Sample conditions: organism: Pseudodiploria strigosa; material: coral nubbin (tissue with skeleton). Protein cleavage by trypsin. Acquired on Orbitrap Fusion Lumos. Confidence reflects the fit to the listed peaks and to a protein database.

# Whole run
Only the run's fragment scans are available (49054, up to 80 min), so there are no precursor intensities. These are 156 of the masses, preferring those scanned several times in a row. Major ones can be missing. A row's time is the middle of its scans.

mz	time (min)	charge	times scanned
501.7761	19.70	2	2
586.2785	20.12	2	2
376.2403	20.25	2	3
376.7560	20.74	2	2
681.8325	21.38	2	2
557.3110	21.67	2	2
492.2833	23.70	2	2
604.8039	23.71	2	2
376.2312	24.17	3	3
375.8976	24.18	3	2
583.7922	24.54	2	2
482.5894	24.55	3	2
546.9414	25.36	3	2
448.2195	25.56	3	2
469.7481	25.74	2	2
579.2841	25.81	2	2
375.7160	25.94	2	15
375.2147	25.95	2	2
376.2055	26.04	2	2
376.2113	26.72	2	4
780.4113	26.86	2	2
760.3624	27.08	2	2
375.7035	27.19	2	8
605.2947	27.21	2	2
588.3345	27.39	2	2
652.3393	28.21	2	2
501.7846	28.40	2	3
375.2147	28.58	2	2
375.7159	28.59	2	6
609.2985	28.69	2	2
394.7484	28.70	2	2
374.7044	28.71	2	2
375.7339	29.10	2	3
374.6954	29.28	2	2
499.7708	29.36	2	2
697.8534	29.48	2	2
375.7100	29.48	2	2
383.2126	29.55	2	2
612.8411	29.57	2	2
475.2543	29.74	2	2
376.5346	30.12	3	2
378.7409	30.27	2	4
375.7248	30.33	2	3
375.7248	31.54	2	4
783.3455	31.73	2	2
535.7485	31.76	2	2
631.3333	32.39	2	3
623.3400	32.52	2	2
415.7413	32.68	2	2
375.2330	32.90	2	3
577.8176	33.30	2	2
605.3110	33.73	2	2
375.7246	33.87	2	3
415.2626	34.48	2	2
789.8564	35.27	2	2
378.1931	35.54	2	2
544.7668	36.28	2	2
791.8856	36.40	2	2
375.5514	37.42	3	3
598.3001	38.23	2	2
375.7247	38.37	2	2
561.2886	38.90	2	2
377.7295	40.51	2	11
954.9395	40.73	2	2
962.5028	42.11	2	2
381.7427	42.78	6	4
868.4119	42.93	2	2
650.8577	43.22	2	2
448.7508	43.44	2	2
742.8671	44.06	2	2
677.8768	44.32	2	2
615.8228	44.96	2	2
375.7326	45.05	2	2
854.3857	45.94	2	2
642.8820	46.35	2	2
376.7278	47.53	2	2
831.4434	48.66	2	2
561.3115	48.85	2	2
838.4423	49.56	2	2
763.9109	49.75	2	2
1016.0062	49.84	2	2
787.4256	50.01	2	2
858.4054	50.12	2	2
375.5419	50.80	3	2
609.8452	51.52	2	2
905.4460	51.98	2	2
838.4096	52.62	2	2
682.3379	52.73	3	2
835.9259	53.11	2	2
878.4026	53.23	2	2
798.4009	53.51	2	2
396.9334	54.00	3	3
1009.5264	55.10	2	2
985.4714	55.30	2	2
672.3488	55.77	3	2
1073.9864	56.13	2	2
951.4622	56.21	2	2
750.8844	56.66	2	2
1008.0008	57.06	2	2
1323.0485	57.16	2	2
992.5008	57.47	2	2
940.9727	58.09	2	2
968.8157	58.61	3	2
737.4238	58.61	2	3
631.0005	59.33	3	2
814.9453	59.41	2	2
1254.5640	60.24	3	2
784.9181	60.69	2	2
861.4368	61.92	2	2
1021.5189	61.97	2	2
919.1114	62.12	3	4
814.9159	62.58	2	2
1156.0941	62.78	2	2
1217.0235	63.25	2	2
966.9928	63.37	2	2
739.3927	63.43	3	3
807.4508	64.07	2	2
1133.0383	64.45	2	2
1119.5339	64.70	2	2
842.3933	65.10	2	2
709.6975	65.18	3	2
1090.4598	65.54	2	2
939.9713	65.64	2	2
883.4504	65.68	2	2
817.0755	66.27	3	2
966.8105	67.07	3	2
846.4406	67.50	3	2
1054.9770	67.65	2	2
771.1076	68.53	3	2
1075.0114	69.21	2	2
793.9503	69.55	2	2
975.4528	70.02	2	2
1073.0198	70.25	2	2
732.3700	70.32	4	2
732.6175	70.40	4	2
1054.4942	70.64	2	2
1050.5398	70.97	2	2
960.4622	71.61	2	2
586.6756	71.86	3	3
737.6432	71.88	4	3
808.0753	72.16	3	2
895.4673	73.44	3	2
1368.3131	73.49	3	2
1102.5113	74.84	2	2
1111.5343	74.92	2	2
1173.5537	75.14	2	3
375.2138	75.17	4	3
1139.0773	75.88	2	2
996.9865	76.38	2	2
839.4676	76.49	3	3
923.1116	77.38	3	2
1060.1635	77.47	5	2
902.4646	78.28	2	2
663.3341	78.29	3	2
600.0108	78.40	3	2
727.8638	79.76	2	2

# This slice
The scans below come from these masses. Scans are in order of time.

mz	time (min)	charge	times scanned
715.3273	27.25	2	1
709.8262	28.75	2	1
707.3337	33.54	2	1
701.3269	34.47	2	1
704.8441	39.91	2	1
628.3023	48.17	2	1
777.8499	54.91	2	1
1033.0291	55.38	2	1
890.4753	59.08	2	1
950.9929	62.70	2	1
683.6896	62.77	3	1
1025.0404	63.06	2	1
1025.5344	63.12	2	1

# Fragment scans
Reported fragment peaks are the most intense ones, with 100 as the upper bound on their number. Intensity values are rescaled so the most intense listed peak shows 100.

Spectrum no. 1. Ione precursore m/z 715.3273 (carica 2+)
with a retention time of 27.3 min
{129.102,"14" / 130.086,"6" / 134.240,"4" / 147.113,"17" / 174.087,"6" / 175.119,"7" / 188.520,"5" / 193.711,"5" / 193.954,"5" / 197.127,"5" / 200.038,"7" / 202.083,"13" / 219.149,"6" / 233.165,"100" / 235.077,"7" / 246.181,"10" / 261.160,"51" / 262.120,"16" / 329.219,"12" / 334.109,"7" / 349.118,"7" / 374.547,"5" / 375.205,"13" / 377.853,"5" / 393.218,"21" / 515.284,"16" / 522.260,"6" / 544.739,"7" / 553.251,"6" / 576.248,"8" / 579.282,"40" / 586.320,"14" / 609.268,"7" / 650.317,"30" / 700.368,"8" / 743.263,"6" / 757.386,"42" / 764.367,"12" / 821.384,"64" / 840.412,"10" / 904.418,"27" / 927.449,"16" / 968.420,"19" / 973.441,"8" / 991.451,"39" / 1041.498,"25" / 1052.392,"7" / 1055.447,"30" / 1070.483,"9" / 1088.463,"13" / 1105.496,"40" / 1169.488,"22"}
Potential peptides:
1. LFNSM(+15.99)GNAGEM(+15.99)VK: very high
Peak assignments: y1-H2O at 129.102, y1-NH3 at 130.086, y1 at 147.113, internal NS-CO at 174.087, internal NS at 202.083, a2 at 233.165, internal SM(+15.99) at 235.077, y2 at 246.181, b2 at 261.160, internal FN at 262.120, y3-CH4SO at 329.219, internal GEM(+15.99) at 334.109, internal NSM(+15.99) at 349.118, b3 at 375.205, y3 at 393.218, y5-CH4SO at 515.284, y4 at 522.260, y11-H2O++ at 576.248, y5 at 579.282, y6-CH4SO at 586.320, b5 at 609.268, y6 at 650.317, y7-CH4SO at 700.368, y8-CH4SO at 757.386, y7 at 764.367, y8 at 821.384, y9-CH4SO at 904.418, y9 at 968.420, b10-CH4SO at 973.441, y10-CH4SO at 991.451, y10 at 1055.447, y11-CH4SO at 1105.496, y11 at 1169.488

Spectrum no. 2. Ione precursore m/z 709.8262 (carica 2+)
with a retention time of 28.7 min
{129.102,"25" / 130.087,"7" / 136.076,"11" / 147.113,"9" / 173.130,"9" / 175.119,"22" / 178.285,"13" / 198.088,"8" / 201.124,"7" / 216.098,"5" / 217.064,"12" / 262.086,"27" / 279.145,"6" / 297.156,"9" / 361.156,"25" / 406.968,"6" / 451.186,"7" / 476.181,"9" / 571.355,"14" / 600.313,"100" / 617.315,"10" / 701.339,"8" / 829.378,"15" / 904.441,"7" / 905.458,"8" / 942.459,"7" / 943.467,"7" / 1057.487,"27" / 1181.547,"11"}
Potential peptides:
1. M(+15.99)NVDINDPGAAER isolated at M+1: very high
Peak assignments: y1 at 175.119, b2-CH4SO at 198.088, b2 at 262.086, b3-CH4SO at 297.156, b3 at 361.156, b4 at 476.181, y6 at 600.313, y8 at 829.378, y9 at 942.459, y9 isotope at 943.467, y10 at 1057.487

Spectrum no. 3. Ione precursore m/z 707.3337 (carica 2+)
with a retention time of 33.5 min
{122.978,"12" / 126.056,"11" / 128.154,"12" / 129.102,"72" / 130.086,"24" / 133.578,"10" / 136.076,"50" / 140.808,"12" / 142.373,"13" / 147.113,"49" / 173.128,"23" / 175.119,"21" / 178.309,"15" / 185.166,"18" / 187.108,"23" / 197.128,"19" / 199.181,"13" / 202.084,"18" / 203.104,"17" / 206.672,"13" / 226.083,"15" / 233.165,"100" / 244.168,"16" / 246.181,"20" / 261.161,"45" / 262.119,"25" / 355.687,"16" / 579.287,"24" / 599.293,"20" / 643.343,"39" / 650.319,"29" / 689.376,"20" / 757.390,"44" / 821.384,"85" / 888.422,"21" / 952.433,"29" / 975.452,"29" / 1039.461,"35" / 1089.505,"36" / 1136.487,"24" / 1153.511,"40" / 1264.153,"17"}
Compared with scan 1, this peptide measures about 15.99 Da lighter. The peaks in common include scan 1's b2, y1, y2, y5, y6 and y8. Moved by the same mass: that scan's y9 to 952.433, y10 to 1039.461, y11 to 1153.511.
Potential peptides:
1. LFNSMGNAGEM(+15.99)VK: very high
Peak assignments: y1-H2O at 129.102, y1-NH3 at 130.086, y1 at 147.113, internal NS at 202.084, a2 at 233.165, y2 at 246.181, b2 at 261.161, internal FN at 262.119, y5 at 579.287, y6 at 650.319, y8-CH4SO at 757.390, y8 at 821.384, y9-CH4SO at 888.422, y9 at 952.433, y10 at 1039.461, y11-CH4SO at 1089.505, y11-NH3 at 1136.487, y11 at 1153.511

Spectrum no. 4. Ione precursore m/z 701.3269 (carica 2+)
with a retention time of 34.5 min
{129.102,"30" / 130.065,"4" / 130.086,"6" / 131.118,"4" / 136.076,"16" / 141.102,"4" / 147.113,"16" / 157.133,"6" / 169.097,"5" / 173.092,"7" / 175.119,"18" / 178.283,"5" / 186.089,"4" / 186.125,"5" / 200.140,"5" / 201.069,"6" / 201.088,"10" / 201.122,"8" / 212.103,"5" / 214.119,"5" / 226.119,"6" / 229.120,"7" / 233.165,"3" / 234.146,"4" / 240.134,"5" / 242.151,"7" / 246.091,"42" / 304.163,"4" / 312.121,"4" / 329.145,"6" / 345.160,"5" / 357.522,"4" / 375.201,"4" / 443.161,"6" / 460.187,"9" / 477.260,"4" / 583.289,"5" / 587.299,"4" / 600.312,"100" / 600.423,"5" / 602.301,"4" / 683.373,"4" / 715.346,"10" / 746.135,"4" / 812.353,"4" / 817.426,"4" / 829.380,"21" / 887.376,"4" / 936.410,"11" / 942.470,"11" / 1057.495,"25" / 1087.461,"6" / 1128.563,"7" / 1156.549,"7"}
Potential peptides:
1. MNVDINDPGAAER: very high
Peak assignments: internal AE-CO at 173.092, y1 at 175.119, internal NV-CO at 186.125, internal AE at 201.088, internal DI-CO at 201.122, internal NV at 214.119, internal PGA at 226.119, internal DI at 229.120, b2 at 246.091, y2 at 304.163, internal NVD at 329.145, b3 at 345.160, y3 at 375.201, b4-NH3 at 443.161, b4 at 460.187, y6-NH3 at 583.289, y6 at 600.312, y7 at 715.346, y8-NH3 at 812.353, y8 at 829.380, y9 at 942.470, y10 at 1057.495, y11 at 1156.549

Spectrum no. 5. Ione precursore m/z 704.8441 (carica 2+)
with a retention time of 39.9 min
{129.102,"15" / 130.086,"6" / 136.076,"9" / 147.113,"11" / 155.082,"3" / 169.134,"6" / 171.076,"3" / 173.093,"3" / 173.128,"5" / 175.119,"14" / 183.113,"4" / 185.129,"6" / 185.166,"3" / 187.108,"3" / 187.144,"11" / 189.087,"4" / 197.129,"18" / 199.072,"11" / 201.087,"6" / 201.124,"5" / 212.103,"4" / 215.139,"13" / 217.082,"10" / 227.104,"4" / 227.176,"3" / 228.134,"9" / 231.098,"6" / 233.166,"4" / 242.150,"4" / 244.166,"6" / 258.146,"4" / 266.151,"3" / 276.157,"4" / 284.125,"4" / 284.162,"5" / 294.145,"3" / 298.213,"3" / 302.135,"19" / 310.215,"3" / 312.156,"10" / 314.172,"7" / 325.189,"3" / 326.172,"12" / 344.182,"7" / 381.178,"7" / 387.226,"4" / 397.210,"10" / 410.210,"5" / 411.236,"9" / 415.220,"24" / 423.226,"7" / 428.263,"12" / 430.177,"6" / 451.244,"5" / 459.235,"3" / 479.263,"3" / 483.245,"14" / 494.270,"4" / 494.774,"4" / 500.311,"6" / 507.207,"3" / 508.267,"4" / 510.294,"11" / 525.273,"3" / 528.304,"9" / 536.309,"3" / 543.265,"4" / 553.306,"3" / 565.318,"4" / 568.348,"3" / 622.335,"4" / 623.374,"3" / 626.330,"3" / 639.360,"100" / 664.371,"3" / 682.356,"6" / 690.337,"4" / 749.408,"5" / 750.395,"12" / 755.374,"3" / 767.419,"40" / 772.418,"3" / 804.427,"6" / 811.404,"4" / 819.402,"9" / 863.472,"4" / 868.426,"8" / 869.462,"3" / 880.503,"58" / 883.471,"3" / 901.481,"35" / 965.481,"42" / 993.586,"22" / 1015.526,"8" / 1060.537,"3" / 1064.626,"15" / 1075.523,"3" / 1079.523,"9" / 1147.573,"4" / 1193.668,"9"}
Potential peptides:
1. ESLNPGM(+15.99)QLFEK: very high
Peak assignments: y1-H2O at 129.102, y1-NH3 at 130.086, y1 at 147.113, a2 at 189.087, b2-H2O at 199.072, b2 at 217.082, y2-H2O at 258.146, y2 at 276.157, b3-H2O at 312.156, y3 at 423.226, y8-CH4SO++ at 451.244, y8++ at 483.245, y4 at 536.309, y5 at 664.371, y7-CH4SO at 804.427, y6 at 811.404, y7 at 868.426, y8-CH4SO at 901.481, y8 at 965.481, y9-CH4SO at 1015.526, y9 at 1079.523

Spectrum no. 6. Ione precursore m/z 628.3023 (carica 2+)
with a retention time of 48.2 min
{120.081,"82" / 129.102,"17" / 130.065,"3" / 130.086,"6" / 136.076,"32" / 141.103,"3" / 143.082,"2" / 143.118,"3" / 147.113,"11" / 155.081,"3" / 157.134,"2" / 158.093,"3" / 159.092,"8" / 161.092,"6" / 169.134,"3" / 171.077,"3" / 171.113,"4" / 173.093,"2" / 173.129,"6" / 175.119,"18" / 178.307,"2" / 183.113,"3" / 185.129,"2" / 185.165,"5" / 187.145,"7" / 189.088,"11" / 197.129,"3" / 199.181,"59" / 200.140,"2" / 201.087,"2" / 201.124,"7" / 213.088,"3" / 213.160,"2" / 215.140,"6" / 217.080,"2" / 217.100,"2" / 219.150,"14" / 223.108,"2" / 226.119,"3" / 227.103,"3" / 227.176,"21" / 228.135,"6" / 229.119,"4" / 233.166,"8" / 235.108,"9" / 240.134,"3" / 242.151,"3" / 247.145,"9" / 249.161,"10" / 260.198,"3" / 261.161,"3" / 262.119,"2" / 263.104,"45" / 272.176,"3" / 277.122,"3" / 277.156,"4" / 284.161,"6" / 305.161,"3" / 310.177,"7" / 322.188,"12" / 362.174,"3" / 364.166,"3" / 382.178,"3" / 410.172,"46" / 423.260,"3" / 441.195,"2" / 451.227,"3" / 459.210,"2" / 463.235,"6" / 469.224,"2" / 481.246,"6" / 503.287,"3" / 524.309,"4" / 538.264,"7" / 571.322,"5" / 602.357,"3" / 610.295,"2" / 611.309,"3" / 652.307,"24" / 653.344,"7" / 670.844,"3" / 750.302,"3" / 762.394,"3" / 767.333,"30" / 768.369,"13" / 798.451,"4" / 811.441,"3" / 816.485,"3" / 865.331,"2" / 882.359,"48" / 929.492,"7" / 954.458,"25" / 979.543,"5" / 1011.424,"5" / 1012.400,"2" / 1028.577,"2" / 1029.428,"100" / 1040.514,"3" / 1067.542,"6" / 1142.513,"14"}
Potential peptides:
1. LLFDDNSEFR: very high
Peak assignments: Imm-F at 120.081, y1-NH3 at 158.093, y1 at 175.119, a2 at 199.181, b2 at 227.176, internal LF-CO at 233.166, internal FD-CO at 235.108, internal LF at 261.161, internal FD at 263.104, y2-NH3 at 305.161, y2 at 322.188, y3 at 451.227, y4 at 538.264, y5 at 652.307, y6-NH3 at 750.302, y6 at 767.333, y7-NH3 at 865.331, y7 at 882.359, y8-H2O at 1011.424, y8-NH3 at 1012.400, y8 at 1029.428, y9 at 1142.513

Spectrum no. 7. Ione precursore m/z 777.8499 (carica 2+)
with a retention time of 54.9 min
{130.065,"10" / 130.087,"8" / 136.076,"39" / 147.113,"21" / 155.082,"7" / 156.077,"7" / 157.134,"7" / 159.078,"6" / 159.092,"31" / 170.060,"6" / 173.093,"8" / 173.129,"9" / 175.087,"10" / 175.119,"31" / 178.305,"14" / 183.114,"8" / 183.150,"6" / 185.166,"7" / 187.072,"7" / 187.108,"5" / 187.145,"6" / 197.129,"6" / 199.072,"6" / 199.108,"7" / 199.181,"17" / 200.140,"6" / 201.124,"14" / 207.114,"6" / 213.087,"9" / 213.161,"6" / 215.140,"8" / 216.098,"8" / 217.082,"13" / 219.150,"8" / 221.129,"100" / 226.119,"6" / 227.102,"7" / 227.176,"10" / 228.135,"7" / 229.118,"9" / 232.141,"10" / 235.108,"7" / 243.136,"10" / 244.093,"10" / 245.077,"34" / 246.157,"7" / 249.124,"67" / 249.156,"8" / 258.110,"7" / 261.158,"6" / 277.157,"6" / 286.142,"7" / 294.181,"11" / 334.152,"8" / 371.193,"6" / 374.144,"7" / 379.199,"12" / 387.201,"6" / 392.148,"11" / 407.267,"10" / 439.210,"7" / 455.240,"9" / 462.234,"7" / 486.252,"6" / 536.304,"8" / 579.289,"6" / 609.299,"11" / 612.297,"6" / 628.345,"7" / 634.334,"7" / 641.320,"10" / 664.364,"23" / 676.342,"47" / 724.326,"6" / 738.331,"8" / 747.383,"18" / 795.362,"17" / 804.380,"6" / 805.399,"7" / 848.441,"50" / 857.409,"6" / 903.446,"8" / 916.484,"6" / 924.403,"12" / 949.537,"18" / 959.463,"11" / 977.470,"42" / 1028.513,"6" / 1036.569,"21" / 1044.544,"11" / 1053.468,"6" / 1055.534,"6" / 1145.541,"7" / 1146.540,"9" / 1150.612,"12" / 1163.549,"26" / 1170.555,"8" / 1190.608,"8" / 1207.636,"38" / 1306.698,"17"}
Potential peptides:
1. DEFWETAPAFEGR: very high
Peak assignments: Imm-W at 159.092, y1 at 175.119, a2 at 217.082, y2 at 232.141, b2 at 245.077, internal APAF at 387.201, b3 at 392.148, y5 at 579.289, y6 at 676.342, y7 at 747.383, y9-H2O at 959.463, y9 at 977.470, y10-H2O at 1145.541, y10-H2O isotope at 1146.540, y10 at 1163.549

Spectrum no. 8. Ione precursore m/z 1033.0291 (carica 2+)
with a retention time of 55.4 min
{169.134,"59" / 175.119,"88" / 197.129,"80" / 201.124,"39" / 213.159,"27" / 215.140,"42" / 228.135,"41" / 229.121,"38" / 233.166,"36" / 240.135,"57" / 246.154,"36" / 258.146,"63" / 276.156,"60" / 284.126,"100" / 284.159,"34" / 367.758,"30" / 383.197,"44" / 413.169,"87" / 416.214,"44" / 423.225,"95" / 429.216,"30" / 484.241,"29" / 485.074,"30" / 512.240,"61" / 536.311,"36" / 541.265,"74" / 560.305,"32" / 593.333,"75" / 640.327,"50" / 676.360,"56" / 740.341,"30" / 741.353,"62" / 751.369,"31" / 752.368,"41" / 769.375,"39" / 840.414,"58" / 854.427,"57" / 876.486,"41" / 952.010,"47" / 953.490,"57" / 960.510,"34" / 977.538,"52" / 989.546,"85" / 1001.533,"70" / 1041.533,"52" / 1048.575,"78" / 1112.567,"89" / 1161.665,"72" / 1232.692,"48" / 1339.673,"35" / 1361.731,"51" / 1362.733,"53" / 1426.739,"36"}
Potential peptides:
1. VPADEKEALATSLM(+15.99)GIFEK: very high
Peak assignments: a2 at 169.134, b2 at 197.129, y2-H2O at 258.146, y2 at 276.156, internal PAD at 284.126, b4 at 383.197, internal PADE at 413.169, y3 at 423.225, a5 at 484.241, b5 at 512.240, y4 at 536.311, internal PADEK at 541.265, y5 at 593.333, b6 at 640.327, b7-H2O at 751.369, b7 at 769.375, b8 at 840.414, y8-CH4SO at 876.486, b9 at 953.490, y9-CH4SO at 977.538, y9 at 1041.533, y10-CH4SO at 1048.575, y10 at 1112.567, y12-CH4SO at 1232.692, y13-CH4SO at 1361.731, y13-CH4SO isotope at 1362.733

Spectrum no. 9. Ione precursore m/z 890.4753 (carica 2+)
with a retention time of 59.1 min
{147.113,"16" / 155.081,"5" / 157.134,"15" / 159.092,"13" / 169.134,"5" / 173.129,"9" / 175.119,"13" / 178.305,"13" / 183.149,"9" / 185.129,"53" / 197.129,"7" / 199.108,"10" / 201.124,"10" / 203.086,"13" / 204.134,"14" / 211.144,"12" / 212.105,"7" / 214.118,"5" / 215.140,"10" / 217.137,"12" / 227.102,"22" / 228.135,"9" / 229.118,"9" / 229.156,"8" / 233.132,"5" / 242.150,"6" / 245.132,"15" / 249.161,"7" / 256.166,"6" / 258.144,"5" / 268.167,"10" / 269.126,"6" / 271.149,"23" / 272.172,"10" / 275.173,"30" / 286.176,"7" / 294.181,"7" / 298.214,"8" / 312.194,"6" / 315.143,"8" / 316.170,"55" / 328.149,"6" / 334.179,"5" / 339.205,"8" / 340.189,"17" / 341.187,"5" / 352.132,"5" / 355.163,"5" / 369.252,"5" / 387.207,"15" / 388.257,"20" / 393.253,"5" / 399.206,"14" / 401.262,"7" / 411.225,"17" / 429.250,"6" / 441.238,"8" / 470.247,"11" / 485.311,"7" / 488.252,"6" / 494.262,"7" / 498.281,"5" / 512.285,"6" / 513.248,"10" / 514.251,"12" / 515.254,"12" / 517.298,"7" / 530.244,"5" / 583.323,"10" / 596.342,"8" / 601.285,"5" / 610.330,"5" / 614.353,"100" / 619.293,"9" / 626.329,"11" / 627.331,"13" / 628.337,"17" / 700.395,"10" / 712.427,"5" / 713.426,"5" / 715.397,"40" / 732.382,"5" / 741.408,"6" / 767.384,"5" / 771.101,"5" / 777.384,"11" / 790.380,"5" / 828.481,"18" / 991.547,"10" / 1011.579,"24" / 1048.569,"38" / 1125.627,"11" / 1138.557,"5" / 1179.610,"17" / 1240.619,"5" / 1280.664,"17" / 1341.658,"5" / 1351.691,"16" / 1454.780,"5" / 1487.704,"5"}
Potential peptides:
1. IAMLATMGYITPEIAGK: very high
Peak assignments: y1 at 147.113, a2 at 157.134, b2 at 185.129, internal IT-H2O at 197.129, internal TP at 199.108, internal AM at 203.086, y2 at 204.134, internal IT at 215.140, internal ML-CO at 217.137, internal PE at 227.102, internal IAG at 242.150, internal ML at 245.132, y3-NH3 at 258.144, internal LAT-H2O at 268.167, y3 at 275.173, internal LAT at 286.176, internal ITP-H2O at 294.181, internal ITP at 312.194, b3 at 316.170, internal TPE at 328.149, internal GYI at 334.179, internal PEI at 340.189, internal MGY at 352.132, internal AMLA at 387.207, y4 at 388.257, internal PEIA at 411.225, b4 at 429.250, internal ITPE at 441.238, y5 at 517.298, b6-H2O at 583.323, y6-H2O at 596.342, y6 at 614.353, y7 at 715.397, b7 at 732.382, y8 at 828.481, y9 at 991.547, y10 at 1048.569, y11 at 1179.610, y12 at 1280.664, y13 at 1351.691

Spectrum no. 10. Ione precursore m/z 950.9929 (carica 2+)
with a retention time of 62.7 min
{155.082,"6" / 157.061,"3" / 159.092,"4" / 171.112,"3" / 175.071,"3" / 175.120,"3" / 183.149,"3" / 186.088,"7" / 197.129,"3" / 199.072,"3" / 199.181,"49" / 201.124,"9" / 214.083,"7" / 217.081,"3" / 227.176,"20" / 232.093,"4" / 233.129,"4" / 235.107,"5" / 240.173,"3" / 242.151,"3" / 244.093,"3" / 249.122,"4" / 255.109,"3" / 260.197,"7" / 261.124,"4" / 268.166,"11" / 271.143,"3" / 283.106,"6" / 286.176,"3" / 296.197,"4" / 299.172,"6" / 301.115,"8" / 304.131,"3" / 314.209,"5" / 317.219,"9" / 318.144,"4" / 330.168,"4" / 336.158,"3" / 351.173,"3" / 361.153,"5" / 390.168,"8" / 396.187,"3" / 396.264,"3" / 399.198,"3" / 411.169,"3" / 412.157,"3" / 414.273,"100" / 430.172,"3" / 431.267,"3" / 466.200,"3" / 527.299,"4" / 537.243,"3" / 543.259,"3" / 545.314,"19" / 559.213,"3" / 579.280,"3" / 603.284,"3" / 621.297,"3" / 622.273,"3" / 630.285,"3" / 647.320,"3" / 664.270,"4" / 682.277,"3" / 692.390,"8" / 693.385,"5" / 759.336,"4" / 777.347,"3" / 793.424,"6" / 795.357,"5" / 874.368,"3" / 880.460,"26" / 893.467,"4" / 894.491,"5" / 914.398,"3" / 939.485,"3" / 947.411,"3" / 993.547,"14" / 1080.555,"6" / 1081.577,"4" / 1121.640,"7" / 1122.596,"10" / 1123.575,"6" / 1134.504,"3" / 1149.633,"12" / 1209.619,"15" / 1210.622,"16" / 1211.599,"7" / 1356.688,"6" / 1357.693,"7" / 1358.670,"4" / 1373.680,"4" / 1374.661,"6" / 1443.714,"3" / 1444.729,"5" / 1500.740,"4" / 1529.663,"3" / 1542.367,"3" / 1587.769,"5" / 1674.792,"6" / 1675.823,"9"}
Potential peptides:
1. LISSGSFSEISTFMPGLK: very high
Peak assignments: internal PG at 155.082, internal SS-H2O at 157.061, internal GL at 171.112, internal SS at 175.071, internal SE-H2O at 199.072, a2 at 199.181, internal IS at 201.124, internal SSG-H2O at 214.083, internal SE at 217.081, b2 at 227.176, internal SSG at 232.093, internal SF at 235.107, internal TF at 249.122, y2 at 260.197, internal PGL at 268.166, b3-H2O at 296.197, b3 at 314.209, y3 at 317.219, internal STF-H2O at 318.144, internal SEI at 330.168, internal STF at 336.158, y4-H2O at 396.264, y4 at 414.273, y5 at 545.314, y6 at 692.390, y7 at 793.424, y8 at 880.460, y9 at 993.547, y10 at 1122.596, b12 at 1209.619, b12 isotope at 1210.622, b13 at 1356.688, b13 isotope at 1357.693, y13 at 1443.714, y13 isotope at 1444.729, y14 at 1500.740, y15 at 1587.769, y16 at 1674.792

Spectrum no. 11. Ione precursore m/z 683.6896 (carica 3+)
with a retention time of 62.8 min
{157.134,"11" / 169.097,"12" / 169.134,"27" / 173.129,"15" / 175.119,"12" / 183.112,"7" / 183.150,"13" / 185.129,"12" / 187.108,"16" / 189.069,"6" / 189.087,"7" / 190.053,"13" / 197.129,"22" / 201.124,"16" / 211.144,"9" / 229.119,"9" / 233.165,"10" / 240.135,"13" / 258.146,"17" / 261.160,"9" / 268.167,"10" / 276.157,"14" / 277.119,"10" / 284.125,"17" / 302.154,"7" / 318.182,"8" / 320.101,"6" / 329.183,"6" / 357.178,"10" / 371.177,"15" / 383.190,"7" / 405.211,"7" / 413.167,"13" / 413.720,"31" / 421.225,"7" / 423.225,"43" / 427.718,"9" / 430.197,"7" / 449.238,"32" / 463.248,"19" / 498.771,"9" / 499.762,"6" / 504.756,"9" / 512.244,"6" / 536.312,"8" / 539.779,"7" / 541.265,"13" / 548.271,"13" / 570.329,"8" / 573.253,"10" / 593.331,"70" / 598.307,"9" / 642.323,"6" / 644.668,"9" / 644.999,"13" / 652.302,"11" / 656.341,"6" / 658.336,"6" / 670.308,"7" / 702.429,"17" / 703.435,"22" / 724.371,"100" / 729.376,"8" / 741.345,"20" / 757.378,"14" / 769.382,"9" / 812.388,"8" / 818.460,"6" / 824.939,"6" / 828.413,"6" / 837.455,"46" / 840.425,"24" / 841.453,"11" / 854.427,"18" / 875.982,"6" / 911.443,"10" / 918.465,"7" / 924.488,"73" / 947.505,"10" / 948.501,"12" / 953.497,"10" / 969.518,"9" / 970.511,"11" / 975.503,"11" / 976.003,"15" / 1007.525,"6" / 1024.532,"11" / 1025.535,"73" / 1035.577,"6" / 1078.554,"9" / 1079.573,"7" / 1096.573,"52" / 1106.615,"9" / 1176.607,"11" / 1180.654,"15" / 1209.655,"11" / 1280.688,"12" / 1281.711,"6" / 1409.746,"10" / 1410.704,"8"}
Relative to scan 8, the neutral mass is about 16.00 Da lighter. The peaks in common include scan 8's b5, b7, b8, b9, y2, y3, y4 and y5. Shifted by that mass: scan 8's y9 to 1025.535, y10 to 1096.573.
Potential peptides:
1. VPADEKEALATSLMGIFEK: very high
Peak assignments: internal AL-CO at 157.134, internal PA at 169.097, a2 at 169.134, internal SL-CO at 173.129, internal SL-H2O at 183.112, internal AL at 185.129, internal MG at 189.069, internal TS at 189.087, b2 at 197.129, internal SL at 201.124, internal IF-CO at 233.165, y2-H2O at 258.146, internal IF at 261.160, b3 at 268.167, y2 at 276.157, internal FE at 277.119, internal PAD at 284.125, internal LMG at 302.154, internal GIF at 318.182, internal KEA at 329.183, b4 at 383.190, y3-H2O at 405.211, internal PADE at 413.167, y3 at 423.225, y9-NH3++ at 504.756, b5 at 512.244, y4 at 536.312, y10-H2O++ at 539.779, internal PADEK at 541.265, y5 at 593.331, b12-NH3++ at 598.307, internal PADEKE at 670.308, y6 at 724.371, b15++ at 757.378, b7 at 769.382, y15-H2O++ at 824.939, y7 at 837.455, b8 at 840.425, y17-NH3++ at 918.465, y8 at 924.488, b9 at 953.497, y18++ at 975.503, y18++ isotope at 976.003, y9-H2O at 1007.525, b10 at 1024.532, y9 at 1025.535, y10-H2O at 1078.554, y10 at 1096.573, y11 at 1209.655, y12 at 1280.688, y13 at 1409.746

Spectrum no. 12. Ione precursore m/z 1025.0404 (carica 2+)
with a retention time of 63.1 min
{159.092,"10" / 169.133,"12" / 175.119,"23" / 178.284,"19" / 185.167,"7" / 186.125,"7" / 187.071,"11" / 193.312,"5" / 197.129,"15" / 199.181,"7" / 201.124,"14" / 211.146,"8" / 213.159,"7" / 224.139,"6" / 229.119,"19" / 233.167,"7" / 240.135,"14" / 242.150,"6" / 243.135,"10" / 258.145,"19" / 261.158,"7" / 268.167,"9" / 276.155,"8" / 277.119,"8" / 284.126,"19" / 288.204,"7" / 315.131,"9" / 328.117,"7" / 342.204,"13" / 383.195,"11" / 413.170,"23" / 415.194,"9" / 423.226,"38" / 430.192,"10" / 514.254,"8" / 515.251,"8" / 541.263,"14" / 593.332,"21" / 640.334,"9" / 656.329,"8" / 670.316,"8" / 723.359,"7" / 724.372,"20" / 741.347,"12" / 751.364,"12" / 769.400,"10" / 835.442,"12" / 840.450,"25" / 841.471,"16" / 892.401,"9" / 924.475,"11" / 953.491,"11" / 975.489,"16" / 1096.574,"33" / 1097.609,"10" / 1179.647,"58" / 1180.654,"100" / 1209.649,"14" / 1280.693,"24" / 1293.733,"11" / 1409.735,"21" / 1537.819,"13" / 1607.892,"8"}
Same neutral mass as scan 11, in a different charge state and at about the same time. Recurring here: that scan's y5, y6, y8, y10, y11, y12, y13 and y18++.
Potential peptides:
1. VPADEKEALATSLMGIFEK: very high
Peak assignments: a2 at 169.133, b2 at 197.129, y2-H2O at 258.145, b3 at 268.167, y2 at 276.155, internal PAD at 284.126, b4 at 383.195, internal PADE at 413.170, y3 at 423.226, internal PADEK at 541.263, y5 at 593.332, b6 at 640.334, y6 at 724.372, b7-H2O at 751.364, y8 at 924.475, b9 at 953.491, y18++ at 975.489, y10 at 1096.574, y11 at 1209.649, y12 at 1280.693, y13 at 1409.735, y14 at 1537.819

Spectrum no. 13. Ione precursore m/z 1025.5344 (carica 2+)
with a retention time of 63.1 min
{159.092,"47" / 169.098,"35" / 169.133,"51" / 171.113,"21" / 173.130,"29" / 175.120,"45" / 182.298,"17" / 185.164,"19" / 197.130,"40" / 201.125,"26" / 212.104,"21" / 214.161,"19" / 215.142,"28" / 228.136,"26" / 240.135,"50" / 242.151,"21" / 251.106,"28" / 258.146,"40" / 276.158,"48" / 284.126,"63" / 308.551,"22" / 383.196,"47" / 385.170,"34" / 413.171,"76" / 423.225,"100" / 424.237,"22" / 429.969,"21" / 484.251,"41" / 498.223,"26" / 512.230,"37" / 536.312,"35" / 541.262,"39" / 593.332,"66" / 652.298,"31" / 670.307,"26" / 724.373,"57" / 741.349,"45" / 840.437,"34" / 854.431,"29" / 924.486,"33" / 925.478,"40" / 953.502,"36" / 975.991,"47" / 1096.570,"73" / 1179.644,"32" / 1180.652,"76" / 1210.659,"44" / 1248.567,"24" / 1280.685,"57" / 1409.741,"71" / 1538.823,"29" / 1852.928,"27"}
Potential peptides:
1. VPADEKEALATSLMGIFEK isolated at M+1: very high
Peak assignments: a2 at 169.133, b2 at 197.130, y2-H2O at 258.146, y2 at 276.158, internal PAD at 284.126, b4 at 383.196, internal PADE at 413.171, y3 at 423.225, b5 at 512.230, y4 at 536.312, internal PADEK at 541.262, y5 at 593.332, internal PADEKE at 670.307, y6 at 724.373, y8 at 924.486, b9 at 953.502, y10 at 1096.570, y12 at 1280.685, y13 at 1409.741, y17 at 1852.928

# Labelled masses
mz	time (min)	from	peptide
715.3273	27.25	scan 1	LFNSM(+15.99)GNAGEM(+15.99)VK
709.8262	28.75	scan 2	M(+15.99)NVDINDPGAAER isolated at M+1
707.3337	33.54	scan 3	LFNSMGNAGEM(+15.99)VK
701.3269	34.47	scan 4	MNVDINDPGAAER
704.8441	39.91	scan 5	ESLNPGM(+15.99)QLFEK
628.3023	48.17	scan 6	LLFDDNSEFR
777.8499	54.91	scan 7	DEFWETAPAFEGR
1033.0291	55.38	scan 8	VPADEKEALATSLM(+15.99)GIFEK
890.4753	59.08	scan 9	IAMLATMGYITPEIAGK
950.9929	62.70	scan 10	LISSGSFSEISTFMPGLK
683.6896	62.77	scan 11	VPADEKEALATSLMGIFEK
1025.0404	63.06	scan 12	VPADEKEALATSLMGIFEK
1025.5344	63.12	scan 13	VPADEKEALATSLMGIFEK isolated at M+1